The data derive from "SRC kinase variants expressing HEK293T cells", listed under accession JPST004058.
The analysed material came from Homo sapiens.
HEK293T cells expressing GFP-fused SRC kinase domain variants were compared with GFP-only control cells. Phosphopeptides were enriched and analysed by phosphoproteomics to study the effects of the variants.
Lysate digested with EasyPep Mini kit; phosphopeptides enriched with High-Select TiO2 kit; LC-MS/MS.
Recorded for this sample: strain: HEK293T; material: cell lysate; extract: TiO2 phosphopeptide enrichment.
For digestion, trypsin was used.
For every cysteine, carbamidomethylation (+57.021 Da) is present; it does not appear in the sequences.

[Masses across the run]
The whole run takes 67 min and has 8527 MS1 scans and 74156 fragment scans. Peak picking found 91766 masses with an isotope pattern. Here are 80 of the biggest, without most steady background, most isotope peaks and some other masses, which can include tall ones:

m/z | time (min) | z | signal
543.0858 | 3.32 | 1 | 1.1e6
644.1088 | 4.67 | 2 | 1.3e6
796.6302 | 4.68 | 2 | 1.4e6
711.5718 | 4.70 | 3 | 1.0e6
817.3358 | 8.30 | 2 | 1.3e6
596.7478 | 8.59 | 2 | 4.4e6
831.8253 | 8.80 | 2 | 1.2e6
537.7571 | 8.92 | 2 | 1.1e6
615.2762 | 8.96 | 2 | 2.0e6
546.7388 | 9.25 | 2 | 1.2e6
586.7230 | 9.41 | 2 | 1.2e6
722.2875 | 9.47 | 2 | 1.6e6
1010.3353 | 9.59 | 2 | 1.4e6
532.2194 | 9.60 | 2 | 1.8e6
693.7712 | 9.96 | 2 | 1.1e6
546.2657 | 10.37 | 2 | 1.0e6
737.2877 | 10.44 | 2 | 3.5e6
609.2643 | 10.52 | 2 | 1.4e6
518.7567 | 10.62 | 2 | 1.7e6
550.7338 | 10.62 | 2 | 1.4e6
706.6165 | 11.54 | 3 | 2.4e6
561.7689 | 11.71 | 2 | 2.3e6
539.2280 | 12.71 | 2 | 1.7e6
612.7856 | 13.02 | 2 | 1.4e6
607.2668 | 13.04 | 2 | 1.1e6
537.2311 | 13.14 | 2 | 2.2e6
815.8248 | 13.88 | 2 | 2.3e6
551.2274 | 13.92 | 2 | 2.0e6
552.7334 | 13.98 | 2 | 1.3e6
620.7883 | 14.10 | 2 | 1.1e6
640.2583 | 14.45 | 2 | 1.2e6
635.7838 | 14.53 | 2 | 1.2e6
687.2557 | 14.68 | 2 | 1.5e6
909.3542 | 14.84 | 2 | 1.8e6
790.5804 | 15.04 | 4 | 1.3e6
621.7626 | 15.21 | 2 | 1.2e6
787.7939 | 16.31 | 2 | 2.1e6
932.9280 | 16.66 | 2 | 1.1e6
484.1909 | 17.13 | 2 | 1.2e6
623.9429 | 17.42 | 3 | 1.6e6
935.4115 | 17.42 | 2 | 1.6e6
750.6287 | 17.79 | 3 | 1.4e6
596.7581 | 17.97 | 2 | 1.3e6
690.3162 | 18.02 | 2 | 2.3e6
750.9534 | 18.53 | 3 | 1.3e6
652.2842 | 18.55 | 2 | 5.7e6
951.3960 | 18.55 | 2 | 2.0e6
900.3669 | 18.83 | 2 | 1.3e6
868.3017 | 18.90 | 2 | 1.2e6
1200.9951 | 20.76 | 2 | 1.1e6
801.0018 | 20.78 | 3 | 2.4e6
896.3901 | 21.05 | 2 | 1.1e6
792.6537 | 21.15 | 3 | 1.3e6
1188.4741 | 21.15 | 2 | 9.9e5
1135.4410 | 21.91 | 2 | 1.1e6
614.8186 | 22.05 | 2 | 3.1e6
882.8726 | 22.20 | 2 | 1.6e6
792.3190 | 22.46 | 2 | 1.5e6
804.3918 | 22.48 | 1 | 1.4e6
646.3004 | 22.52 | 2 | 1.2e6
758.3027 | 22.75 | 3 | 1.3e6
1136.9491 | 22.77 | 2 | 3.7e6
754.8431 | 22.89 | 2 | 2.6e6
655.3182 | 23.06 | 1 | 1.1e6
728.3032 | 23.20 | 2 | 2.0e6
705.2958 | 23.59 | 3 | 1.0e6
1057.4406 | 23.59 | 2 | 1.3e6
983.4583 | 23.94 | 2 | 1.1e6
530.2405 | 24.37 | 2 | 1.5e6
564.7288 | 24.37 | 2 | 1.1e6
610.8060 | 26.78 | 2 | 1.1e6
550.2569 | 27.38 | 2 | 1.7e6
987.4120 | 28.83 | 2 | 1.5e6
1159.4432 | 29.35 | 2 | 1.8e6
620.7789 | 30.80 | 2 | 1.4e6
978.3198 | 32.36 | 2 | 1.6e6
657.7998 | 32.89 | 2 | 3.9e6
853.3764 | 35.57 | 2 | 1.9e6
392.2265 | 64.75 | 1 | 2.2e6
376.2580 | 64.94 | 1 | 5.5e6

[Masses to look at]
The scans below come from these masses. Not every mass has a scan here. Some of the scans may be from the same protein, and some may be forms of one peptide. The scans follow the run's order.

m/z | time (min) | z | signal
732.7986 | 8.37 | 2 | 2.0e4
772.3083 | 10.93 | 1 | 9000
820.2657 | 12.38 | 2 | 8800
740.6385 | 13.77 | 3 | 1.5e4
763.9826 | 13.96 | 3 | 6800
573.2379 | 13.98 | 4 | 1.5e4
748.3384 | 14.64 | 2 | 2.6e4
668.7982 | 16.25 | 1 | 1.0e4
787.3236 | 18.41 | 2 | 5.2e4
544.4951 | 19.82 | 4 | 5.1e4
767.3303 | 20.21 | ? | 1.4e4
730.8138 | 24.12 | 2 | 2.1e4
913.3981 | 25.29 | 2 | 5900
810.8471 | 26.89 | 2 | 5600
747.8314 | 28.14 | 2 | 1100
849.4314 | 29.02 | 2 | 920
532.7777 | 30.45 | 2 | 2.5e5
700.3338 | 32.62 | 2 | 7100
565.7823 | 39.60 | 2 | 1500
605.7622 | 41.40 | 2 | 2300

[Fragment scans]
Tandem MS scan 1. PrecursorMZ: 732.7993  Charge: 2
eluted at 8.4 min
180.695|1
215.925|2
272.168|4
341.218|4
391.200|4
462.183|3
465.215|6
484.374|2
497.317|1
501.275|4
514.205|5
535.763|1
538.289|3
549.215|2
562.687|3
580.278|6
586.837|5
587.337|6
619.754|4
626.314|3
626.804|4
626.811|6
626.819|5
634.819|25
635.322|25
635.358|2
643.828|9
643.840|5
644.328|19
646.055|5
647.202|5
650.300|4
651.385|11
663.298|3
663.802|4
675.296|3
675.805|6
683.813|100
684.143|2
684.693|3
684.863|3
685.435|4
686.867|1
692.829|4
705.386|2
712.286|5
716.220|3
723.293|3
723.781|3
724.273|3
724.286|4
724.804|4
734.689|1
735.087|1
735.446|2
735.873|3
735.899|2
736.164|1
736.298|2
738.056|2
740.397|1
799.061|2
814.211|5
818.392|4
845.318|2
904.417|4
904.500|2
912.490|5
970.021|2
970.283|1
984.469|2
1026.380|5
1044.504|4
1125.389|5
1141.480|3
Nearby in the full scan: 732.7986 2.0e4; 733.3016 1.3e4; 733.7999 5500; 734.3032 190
Plausible peptides: unassigned

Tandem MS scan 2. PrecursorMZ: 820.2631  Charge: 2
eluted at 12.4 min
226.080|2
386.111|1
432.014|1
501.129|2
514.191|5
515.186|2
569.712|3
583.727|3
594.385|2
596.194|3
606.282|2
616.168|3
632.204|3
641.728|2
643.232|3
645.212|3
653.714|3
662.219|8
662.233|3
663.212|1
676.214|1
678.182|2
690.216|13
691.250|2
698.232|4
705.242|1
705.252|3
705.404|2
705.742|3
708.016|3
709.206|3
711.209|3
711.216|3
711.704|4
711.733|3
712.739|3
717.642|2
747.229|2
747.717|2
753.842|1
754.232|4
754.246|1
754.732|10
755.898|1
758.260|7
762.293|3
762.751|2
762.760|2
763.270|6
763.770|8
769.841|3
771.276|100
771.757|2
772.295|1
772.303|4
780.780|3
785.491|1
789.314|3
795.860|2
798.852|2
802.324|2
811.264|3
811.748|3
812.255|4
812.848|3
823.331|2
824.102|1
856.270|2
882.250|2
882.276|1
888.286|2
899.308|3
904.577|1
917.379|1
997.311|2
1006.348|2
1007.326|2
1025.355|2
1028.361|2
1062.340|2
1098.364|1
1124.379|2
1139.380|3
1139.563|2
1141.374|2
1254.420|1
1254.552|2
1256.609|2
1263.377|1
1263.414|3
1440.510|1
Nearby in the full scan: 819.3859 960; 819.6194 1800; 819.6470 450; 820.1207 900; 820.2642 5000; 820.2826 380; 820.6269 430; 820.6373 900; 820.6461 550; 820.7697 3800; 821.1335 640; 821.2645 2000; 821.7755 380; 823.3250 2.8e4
Plausible peptides:
1. FAS(+79.97)DDEHDEHDEN [almost certain]
Protein: Lupus La protein (SSB, P05455)
Interpreted peaks: 514.19 (y4), 643.23 (y5), 758.26 (y6), 1139.38 (y9), 1254.42 (y10), 711.21 (y11^2+), 386.11 (b3), 501.13 (b4), 616.17 (b5), 882.28 (b7), 997.31 (b8), 1263.38 (b10), 632.20 (b10^2+), 754.23 (b12^2+), 1006.35 (y8-18), 1007.33 (y8-17), 662.22 (y11-98^2+), 899.31 (b8-98), 1028.36 (b9-98), 705.25 (b12-98^2+), 771.28 (precursor-98^2+), 811.26 (precursor-18^2+), 811.75 (precursor-17^2+), 711.70 (y11^2+ iso1), 812.26 (precursor-17^2+ iso1)

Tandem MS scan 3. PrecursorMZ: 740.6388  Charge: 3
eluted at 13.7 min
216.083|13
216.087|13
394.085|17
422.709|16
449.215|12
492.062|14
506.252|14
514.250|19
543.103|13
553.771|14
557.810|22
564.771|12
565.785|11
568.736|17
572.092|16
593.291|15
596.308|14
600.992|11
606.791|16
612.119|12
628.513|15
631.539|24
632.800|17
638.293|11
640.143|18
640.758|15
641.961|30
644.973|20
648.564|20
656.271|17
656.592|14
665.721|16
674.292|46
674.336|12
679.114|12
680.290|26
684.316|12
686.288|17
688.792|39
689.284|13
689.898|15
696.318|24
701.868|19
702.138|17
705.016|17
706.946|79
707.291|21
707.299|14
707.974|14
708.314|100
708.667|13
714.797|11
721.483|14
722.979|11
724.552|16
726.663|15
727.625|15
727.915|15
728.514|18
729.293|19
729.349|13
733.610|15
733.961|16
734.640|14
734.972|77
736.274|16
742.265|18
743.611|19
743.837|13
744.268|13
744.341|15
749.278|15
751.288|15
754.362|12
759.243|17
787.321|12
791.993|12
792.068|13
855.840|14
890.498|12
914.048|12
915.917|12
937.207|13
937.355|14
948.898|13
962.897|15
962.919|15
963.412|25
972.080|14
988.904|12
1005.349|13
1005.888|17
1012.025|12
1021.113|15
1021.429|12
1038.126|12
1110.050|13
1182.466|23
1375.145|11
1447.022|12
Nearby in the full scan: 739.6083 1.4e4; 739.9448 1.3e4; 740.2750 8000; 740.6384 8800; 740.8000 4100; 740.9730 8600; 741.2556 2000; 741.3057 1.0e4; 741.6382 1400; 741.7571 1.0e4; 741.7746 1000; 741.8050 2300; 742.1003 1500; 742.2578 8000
Plausible peptides:
1. KS(+79.97)PVGKS(+79.97)PPSTGSTY(+79.97)GSSQK [more likely than not]
Protein: Thyroid hormone receptor-associated protein 3 (THRAP3, Q9Y2W1), if the peptide is right
Interpreted peaks: 506.25 (y5), 749.28 (y6), 937.36 (y8), 1182.47 (y11), 688.79 (y13^2+), 962.92 (y18^2+), 680.29 (y13-17^2+), 855.84 (y16-18^2+), 1021.43 (b9-17), 514.25 (b10-98^2+), 564.77 (b11-98^2+), 593.29 (b12-98^2+), 707.97 (precursor-98^3+), 734.64 (precursor-18^3+), 734.97 (precursor-17^3+), 963.41 (y18^2+ iso1)

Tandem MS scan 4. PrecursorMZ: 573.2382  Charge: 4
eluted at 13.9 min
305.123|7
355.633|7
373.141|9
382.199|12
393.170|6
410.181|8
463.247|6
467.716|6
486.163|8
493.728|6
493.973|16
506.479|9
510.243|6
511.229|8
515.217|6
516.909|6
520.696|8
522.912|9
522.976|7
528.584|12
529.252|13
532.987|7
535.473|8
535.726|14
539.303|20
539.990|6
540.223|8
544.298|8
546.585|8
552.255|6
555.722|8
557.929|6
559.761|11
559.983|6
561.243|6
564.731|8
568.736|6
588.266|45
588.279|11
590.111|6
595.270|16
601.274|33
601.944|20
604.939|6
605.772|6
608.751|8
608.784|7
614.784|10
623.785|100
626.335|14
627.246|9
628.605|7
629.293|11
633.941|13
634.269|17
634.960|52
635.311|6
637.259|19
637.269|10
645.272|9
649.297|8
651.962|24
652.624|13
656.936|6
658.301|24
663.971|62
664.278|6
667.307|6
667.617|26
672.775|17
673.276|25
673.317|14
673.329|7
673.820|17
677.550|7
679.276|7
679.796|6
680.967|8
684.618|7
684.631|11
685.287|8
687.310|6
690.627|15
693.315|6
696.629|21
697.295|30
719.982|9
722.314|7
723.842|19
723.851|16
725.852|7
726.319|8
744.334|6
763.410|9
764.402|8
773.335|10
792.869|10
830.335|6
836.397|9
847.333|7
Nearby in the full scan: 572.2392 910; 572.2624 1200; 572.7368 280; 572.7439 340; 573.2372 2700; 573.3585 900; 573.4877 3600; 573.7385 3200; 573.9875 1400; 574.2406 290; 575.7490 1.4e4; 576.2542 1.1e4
Plausible peptides:
1. DSSTMSHTVAGGGS(+79.97)GDHSHQVR [almost certain]
Protein: Protein kinase C iota type (PRKCI, P41743)
Interpreted peaks: 539.30 (y4), 626.34 (y5), 763.41 (y6), 382.20 (y6^2+), 608.75 (y11^2+), 637.26 (y12^2+), 672.78 (y13^2+), 722.31 (y14^2+), 561.24 (y16^3+), 633.94 (y18^3+), 667.62 (y19^3+), 696.63 (y20^3+), 847.33 (b8), 559.76 (y11-98^2+), 588.27 (y12-98^2+), 623.79 (y13-98^2+), 673.32 (y14-98^2+), 723.84 (y15-98^2+), 373.14 (b4-18), 568.74 (precursor-18^4+), 673.28 (y13^2+ iso1), 673.82 (y14-98^2+ iso1)

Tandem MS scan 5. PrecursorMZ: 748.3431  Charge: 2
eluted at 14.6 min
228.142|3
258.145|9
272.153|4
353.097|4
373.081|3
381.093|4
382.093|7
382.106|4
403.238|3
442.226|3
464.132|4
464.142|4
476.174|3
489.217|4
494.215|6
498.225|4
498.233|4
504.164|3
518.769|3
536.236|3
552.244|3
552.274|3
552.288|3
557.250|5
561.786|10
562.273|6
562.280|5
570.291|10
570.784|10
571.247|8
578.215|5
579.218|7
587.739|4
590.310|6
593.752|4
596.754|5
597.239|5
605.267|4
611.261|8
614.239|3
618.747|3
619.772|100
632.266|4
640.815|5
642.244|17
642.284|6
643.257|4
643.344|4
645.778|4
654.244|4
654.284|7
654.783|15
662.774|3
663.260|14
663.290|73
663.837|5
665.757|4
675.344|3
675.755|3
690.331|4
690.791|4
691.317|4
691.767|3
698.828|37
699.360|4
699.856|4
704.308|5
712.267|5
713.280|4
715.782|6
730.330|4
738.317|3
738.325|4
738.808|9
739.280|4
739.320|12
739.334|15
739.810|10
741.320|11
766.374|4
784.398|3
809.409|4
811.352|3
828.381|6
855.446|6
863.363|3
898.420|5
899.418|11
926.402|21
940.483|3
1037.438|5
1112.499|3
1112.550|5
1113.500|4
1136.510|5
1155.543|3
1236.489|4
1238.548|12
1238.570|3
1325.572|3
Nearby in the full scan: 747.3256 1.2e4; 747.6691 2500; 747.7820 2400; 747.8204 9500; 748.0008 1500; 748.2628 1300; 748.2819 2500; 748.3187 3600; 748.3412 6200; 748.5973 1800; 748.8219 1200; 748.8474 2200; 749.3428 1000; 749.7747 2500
Plausible peptides:
1. VASPSQGQVGSSS(+79.97)PK [more likely than not]
2. VASPSQGQVGSS(+79.97)SPK [less likely]
3. VASPSQGQVGS(+79.97)SSPK [less likely]
The doubt is over which residue is modified.
Protein: Plakophilin-4 (PKP4, Q99569)
Interpreted peaks (best match): 642.24 (y6), 741.32 (y7), 926.40 (y9), 571.25 (y11^2+), 1238.55 (y12), 619.77 (y12^2+), 1325.57 (y13), 663.29 (y13^2+), 258.15 (b3), 442.23 (b5), 570.29 (b6), 643.34 (y7-98), 1037.44 (y10-17), 570.78 (y12-98^2+), 611.26 (y12-17^2+), 654.28 (y13-18^2+), 654.78 (y13-17^2+), 552.27 (b6-18), 699.36 (precursor-98^2+), 739.33 (precursor-18^2+), 498.23 (int(PSQGQ)), 699.86 (precursor-98^2+ iso1)

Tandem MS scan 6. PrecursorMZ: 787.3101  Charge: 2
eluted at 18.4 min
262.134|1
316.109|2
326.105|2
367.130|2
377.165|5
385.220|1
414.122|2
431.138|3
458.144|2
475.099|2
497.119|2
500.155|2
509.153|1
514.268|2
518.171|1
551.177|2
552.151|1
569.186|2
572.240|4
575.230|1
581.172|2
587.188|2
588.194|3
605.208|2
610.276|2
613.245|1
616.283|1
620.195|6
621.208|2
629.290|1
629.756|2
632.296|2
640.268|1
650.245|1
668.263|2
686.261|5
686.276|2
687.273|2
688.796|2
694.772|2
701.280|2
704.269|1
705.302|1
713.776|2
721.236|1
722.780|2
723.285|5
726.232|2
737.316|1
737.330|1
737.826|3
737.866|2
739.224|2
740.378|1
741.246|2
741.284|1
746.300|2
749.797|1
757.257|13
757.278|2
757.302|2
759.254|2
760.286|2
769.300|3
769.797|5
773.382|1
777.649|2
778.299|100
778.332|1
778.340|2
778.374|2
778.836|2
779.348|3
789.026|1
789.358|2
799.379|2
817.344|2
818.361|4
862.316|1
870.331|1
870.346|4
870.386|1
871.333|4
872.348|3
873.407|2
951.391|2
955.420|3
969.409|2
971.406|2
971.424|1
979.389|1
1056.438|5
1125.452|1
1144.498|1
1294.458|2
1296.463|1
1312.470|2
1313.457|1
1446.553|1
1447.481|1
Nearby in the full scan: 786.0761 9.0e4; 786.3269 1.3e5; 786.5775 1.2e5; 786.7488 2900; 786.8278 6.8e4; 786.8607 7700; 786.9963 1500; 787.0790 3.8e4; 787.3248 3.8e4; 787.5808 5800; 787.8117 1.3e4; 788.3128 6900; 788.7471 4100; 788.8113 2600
Plausible peptides:
1. EGEDSSVIHY(+79.97)DDK [almost certain]
Protein: Chromodomain-helicase-DNA-binding protein 4 (CHD4, Q14839)
Interpreted peaks: 377.17 (y3), 620.20 (y4), 757.26 (y5), 870.35 (y6), 969.41 (y7), 1056.44 (y8), 572.24 (y9^2+), 629.76 (y10^2+), 722.78 (y12^2+), 316.11 (b3), 431.14 (b4), 518.17 (b5), 605.21 (b6), 704.27 (b7), 817.34 (b8), 1312.47 (b11), 951.39 (y7-18), 1125.45 (y9-18), 713.78 (y12-18^2+), 500.16 (b5-18), 587.19 (b6-18), 686.26 (b7-18), 1294.46 (b11-18), 789.36 (a8), 778.30 (precursor-18^2+)

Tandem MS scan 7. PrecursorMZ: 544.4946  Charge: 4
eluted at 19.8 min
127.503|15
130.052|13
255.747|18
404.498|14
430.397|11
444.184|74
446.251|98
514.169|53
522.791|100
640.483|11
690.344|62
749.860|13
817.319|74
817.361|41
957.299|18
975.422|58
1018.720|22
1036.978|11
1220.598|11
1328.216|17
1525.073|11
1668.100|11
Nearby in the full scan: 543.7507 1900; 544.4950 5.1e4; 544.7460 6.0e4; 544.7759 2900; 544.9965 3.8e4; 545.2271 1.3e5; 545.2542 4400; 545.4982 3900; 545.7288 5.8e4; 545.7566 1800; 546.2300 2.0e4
Plausible peptides: unidentified

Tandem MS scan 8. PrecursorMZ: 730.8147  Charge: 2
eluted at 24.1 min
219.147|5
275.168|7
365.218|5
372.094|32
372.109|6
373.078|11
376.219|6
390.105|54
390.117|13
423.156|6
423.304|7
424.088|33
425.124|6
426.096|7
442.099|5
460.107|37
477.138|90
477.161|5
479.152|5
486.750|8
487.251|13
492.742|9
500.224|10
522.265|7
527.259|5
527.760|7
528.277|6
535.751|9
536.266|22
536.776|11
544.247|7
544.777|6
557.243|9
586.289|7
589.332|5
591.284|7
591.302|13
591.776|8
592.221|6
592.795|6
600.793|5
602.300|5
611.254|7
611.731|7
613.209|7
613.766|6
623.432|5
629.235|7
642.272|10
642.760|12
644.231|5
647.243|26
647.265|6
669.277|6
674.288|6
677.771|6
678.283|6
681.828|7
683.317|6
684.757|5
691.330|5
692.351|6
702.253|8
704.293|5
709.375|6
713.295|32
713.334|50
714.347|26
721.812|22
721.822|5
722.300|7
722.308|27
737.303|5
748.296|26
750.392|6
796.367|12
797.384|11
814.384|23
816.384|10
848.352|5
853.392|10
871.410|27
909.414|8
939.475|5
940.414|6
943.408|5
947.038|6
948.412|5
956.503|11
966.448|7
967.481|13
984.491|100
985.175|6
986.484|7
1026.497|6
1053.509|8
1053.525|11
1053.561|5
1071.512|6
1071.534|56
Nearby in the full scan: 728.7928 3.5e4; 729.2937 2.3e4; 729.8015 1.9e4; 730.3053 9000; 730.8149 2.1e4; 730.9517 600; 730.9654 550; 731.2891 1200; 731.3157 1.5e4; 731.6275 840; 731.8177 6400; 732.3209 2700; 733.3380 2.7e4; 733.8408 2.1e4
Plausible peptides:
1. AYQHGGVTGLSQY(+79.97) [almost certain]
Protein: Regulator of nonsense transcripts 1 (UPF1, Q92900)
Interpreted peaks: 390.11 (y2), 477.14 (y3), 647.24 (y5), 748.30 (y6), 613.77 (y11^2+), 500.22 (b4), 557.24 (b5), 713.33 (b7), 814.38 (b8), 871.41 (b9), 984.49 (b10), 492.74 (b10^2+), 1071.51 (b11), 536.27 (b11^2+), 372.09 (y2-18), 373.08 (y2-17), 460.11 (y3-17), 629.24 (y5-18), 943.41 (y9-18), 796.37 (b8-18), 853.39 (b9-18), 967.48 (b10-17), 1053.51 (b11-18), 527.26 (b11-18^2+), 527.76 (b11-17^2+), 591.28 (b12-18^2+), 591.78 (b12-17^2+), 681.83 (precursor-98^2+), 721.81 (precursor-18^2+), 722.30 (precursor-17^2+), 722.31 (precursor-18^2+ iso1)

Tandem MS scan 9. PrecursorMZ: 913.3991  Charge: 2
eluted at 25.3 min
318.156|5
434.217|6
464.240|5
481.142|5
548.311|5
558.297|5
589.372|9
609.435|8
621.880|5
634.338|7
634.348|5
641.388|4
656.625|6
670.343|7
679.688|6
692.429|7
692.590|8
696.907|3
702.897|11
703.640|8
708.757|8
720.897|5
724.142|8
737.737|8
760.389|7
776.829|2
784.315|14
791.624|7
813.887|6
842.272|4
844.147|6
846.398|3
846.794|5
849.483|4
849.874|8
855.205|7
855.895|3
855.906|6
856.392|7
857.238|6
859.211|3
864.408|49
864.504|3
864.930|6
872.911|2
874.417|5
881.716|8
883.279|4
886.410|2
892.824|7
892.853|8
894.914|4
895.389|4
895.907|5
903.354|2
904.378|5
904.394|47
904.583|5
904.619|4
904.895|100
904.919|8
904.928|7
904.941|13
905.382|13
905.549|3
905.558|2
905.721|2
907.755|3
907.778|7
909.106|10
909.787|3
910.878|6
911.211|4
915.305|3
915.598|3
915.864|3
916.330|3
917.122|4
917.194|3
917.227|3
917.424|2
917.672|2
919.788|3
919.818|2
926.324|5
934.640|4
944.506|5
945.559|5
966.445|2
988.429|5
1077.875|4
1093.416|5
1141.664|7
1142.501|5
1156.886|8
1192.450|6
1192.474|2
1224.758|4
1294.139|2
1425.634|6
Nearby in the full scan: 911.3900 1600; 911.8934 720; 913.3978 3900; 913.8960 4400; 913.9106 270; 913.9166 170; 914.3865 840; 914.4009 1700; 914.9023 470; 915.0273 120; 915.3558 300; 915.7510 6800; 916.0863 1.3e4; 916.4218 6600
Plausible peptides:
1. ERDGEQS(+79.97)PNVSLMQR [highly likely]
Protein: DDB1- and CUL4-associated factor 6 (DCAF6, Q58WW2)
Interpreted peaks: 434.22 (y3), 634.34 (y5), 944.51 (y8), 1425.63 (y12), 1093.42 (b9), 1192.47 (b10), 464.24 (y8-17^2+), 864.41 (precursor-98^2+), 904.39 (precursor-18^2+), 904.90 (precursor-17^2+)

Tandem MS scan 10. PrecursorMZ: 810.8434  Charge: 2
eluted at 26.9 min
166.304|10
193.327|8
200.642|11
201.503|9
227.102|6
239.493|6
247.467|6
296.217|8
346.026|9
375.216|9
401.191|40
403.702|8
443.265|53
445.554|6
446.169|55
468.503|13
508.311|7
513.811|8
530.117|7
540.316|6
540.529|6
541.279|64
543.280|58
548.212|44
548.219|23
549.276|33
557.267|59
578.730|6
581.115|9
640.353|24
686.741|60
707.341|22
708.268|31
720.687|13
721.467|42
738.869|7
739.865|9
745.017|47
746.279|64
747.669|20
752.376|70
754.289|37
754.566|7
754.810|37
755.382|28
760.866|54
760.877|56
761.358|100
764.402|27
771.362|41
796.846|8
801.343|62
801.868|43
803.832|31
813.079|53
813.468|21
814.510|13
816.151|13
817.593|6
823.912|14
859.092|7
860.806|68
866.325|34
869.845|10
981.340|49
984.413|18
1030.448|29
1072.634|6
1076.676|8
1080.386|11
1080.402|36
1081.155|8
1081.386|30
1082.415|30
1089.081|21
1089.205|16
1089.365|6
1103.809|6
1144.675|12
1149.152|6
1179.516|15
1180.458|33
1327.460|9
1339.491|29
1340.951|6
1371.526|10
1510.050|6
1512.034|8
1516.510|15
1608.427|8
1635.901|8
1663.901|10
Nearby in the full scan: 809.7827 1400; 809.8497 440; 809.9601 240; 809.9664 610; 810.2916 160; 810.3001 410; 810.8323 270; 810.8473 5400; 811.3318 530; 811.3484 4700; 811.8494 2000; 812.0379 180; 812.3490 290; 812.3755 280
Plausible peptides:
1. LPACVVDCGTGY(+79.97)TK [highly likely]
Protein: Actin-related protein 3 (ACTR3, P61158)
Interpreted peaks: 548.21 (y4), 866.33 (y7), 981.34 (y8), 1080.40 (y9), 1339.49 (y11), 754.29 (y13^2+), 541.28 (b5), 640.35 (b6), 755.38 (b7)

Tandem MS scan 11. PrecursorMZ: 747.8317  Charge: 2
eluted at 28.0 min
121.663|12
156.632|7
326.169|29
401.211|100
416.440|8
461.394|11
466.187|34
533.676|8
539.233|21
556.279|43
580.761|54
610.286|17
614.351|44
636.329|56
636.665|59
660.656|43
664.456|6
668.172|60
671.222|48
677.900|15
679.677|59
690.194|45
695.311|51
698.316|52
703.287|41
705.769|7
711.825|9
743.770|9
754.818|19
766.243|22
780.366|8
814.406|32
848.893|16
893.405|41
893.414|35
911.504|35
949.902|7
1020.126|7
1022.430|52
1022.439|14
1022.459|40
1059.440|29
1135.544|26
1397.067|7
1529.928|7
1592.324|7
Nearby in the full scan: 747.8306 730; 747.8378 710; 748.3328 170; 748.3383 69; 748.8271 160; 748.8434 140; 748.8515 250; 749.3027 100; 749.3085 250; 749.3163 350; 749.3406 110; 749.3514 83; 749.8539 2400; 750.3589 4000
Plausible peptides:
1. TEELEEESFPER [more likely than not]
Protein: Thyroid hormone receptor-associated protein 3 (THRAP3, Q9Y2W1), if the peptide is right
Interpreted peaks: 401.21 (y3), 893.41 (y7), 1022.44 (y8), 1135.54 (y9)

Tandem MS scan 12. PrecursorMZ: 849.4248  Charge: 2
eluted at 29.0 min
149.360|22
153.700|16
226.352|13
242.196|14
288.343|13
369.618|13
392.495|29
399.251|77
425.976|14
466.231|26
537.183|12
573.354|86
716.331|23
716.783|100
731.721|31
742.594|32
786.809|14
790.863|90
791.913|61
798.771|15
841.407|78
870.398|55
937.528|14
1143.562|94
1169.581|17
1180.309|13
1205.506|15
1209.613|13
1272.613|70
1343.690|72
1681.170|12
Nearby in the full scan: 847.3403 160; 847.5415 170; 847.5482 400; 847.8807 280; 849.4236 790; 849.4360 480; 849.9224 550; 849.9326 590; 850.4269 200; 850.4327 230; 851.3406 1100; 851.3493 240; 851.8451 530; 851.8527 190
Plausible peptides: unassigned

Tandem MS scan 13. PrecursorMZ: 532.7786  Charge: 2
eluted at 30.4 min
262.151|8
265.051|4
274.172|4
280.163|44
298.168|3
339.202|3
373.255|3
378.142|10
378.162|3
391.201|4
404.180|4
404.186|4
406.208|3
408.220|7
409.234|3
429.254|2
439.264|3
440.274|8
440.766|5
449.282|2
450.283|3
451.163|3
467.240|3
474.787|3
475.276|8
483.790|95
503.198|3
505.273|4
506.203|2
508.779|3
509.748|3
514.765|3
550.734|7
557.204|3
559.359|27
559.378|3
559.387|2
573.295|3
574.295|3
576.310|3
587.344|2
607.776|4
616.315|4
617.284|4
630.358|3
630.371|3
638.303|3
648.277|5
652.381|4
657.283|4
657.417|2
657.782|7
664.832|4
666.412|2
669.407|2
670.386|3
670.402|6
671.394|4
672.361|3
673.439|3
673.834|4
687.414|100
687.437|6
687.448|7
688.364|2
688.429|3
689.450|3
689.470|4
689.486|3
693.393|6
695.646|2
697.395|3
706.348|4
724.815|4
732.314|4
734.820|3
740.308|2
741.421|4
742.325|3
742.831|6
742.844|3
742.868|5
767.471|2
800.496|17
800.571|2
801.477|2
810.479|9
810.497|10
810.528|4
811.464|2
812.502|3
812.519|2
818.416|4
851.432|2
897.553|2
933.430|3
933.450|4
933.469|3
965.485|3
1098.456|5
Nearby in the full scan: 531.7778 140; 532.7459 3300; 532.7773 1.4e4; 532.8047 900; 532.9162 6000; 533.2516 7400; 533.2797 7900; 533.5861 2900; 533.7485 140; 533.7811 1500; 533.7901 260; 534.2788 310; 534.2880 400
Plausible peptides:
1. S(+79.97)PLQSVVVR [almost certain]
Protein: Thyroid hormone receptor-associated protein 3 (THRAP3, Q9Y2W1)
Interpreted peaks: 373.26 (y3), 559.36 (y5), 687.41 (y6), 800.50 (y7), 897.55 (y8), 449.28 (y8^2+), 378.14 (b3), 506.20 (b4), 669.41 (y6-18), 670.39 (y6-17), 440.27 (y8-18^2+), 440.77 (y8-17^2+), 280.16 (b3-98), 408.22 (b4-98), 693.39 (b7-98), 483.79 (precursor-98^2+), 339.20 (int(PLQ))

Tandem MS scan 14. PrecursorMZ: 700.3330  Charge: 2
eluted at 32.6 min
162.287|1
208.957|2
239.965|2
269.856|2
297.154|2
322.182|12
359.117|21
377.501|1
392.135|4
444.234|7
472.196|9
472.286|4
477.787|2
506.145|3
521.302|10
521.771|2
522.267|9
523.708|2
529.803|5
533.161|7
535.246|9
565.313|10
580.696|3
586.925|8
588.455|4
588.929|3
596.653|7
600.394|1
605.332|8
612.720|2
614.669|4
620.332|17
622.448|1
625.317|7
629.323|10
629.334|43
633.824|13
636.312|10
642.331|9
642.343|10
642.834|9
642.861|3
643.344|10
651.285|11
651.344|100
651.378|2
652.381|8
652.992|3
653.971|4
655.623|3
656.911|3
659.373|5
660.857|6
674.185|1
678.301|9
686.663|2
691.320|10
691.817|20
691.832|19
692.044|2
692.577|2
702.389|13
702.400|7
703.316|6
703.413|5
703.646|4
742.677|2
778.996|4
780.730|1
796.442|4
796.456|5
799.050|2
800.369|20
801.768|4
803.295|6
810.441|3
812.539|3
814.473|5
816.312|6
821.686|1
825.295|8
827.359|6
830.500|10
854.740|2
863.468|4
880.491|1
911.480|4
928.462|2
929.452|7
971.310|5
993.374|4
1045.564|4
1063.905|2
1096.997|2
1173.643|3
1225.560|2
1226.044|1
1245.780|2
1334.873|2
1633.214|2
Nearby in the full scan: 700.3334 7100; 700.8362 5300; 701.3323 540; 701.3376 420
Plausible peptides:
1. ENDIKPLTS(+79.97)FR [highly likely]
Protein: Delta(14)-sterol reductase LBR (LBR, Q14739)
Interpreted peaks: 322.18 (y2), 703.32 (y5), 800.37 (y6), 928.46 (y7), 359.12 (b3), 472.20 (b4), 810.44 (b7), 911.48 (b8), 1225.56 (b10), 605.33 (y5-98), 702.39 (y6-98), 830.50 (y7-98), 472.29 (y8-98^2+), 529.80 (y9-98^2+), 651.34 (precursor-98^2+), 691.32 (precursor-18^2+), 691.82 (precursor-17^2+)

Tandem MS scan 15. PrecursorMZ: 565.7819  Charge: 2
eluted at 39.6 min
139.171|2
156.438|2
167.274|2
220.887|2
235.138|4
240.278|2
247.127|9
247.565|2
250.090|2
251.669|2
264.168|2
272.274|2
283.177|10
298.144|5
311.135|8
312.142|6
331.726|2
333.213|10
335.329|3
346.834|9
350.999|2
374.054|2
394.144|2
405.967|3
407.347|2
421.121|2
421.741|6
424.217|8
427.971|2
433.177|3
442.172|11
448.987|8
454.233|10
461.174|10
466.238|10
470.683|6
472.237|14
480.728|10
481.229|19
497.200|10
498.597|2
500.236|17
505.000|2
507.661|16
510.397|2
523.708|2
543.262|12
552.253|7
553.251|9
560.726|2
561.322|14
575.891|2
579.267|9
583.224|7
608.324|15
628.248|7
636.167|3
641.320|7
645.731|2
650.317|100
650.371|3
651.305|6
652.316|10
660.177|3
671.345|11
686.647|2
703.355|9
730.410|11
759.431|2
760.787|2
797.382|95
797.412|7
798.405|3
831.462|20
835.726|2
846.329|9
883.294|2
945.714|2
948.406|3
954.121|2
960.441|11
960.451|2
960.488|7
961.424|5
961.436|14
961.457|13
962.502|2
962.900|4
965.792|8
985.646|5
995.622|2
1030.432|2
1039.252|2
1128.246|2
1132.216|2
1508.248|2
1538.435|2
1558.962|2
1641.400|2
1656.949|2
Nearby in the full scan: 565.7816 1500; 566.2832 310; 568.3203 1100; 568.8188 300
Plausible peptides:
1. GIYFADMVSK [highly likely]
Protein: Poly [ADP-ribose] polymerase 1 (PARP1, P09874)
Interpreted peaks: 333.21 (y3), 650.32 (y6), 797.38 (y7), 960.45 (y8), 480.73 (y8^2+), 433.18 (int(DMVS)), 497.20 (int(YFAD))

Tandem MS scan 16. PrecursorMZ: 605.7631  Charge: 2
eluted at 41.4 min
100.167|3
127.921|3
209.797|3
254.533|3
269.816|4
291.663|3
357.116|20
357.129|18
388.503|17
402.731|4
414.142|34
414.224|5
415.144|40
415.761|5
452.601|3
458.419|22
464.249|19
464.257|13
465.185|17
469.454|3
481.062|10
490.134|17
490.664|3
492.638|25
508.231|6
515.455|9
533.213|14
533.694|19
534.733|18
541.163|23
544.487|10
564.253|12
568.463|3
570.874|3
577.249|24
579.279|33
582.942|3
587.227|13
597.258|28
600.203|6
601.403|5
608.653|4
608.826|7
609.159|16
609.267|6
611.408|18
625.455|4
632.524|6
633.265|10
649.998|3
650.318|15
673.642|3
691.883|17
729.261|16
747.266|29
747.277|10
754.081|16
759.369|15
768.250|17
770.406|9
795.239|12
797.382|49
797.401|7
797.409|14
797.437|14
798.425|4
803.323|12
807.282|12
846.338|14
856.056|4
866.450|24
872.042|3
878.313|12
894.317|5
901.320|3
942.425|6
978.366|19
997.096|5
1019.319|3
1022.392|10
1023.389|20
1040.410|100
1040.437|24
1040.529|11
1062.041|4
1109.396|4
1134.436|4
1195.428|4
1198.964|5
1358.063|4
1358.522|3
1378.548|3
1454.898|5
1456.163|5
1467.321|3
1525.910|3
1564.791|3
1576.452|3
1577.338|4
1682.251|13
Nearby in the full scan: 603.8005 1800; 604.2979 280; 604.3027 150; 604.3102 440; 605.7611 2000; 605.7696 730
Compared with scan 15, this peptide measures about 79.96 Da heavier. The peaks in common include that scan's y6 and y7. Moved by the same mass: scan 15's y8 to 1040.41.
Plausible peptides:
1. GIY(+79.97)FADMVSK [almost certain]
Protein: Poly [ADP-ribose] polymerase 1 (PARP1, P09874)
Interpreted peaks: 464.26 (y4), 579.28 (y5), 650.32 (y6), 797.38 (y7), 1040.41 (y8), 577.25 (y9^2+), 414.14 (b3), 747.28 (b6), 878.31 (b7), 1022.39 (y8-18), 1023.39 (y8-17), 729.26 (b6-18), 597.26 (precursor-17^2+)

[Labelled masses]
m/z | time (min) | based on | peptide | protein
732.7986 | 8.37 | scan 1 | unassigned | -
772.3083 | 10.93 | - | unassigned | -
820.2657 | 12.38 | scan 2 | FAS(+79.97)DDEHDEHDEN | SSB
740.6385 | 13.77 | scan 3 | KS(+79.97)PVGKS(+79.97)PPSTGSTY(+79.97)GSSQK (uncertain) | THRAP3, if the peptide is right
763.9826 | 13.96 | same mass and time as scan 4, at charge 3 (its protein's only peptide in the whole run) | DSSTMSHTVAGGGS(+79.97)GDHSHQVR | PRKCI (rests on one peptide)
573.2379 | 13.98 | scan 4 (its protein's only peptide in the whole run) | DSSTMSHTVAGGGS(+79.97)GDHSHQVR | PRKCI (rests on one peptide)
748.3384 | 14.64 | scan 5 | VASPSQGQVGSSS(+79.97)PK (site uncertain) | PKP4
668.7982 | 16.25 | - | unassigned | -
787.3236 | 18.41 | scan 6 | EGEDSSVIHY(+79.97)DDK | CHD4
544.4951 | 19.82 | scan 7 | unassigned | -
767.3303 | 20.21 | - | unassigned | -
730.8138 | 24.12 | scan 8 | AYQHGGVTGLSQY(+79.97) | UPF1
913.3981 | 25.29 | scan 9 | ERDGEQS(+79.97)PNVSLMQR | DCAF6
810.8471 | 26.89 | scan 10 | LPACVVDCGTGY(+79.97)TK | ACTR3
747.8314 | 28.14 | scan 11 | TEELEEESFPER (uncertain) | THRAP3, if the peptide is right
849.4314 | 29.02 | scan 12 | unassigned | -
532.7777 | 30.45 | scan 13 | S(+79.97)PLQSVVVR | THRAP3
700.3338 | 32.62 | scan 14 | ENDIKPLTS(+79.97)FR | LBR
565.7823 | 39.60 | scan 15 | GIYFADMVSK | PARP1
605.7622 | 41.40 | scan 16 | GIY(+79.97)FADMVSK | PARP1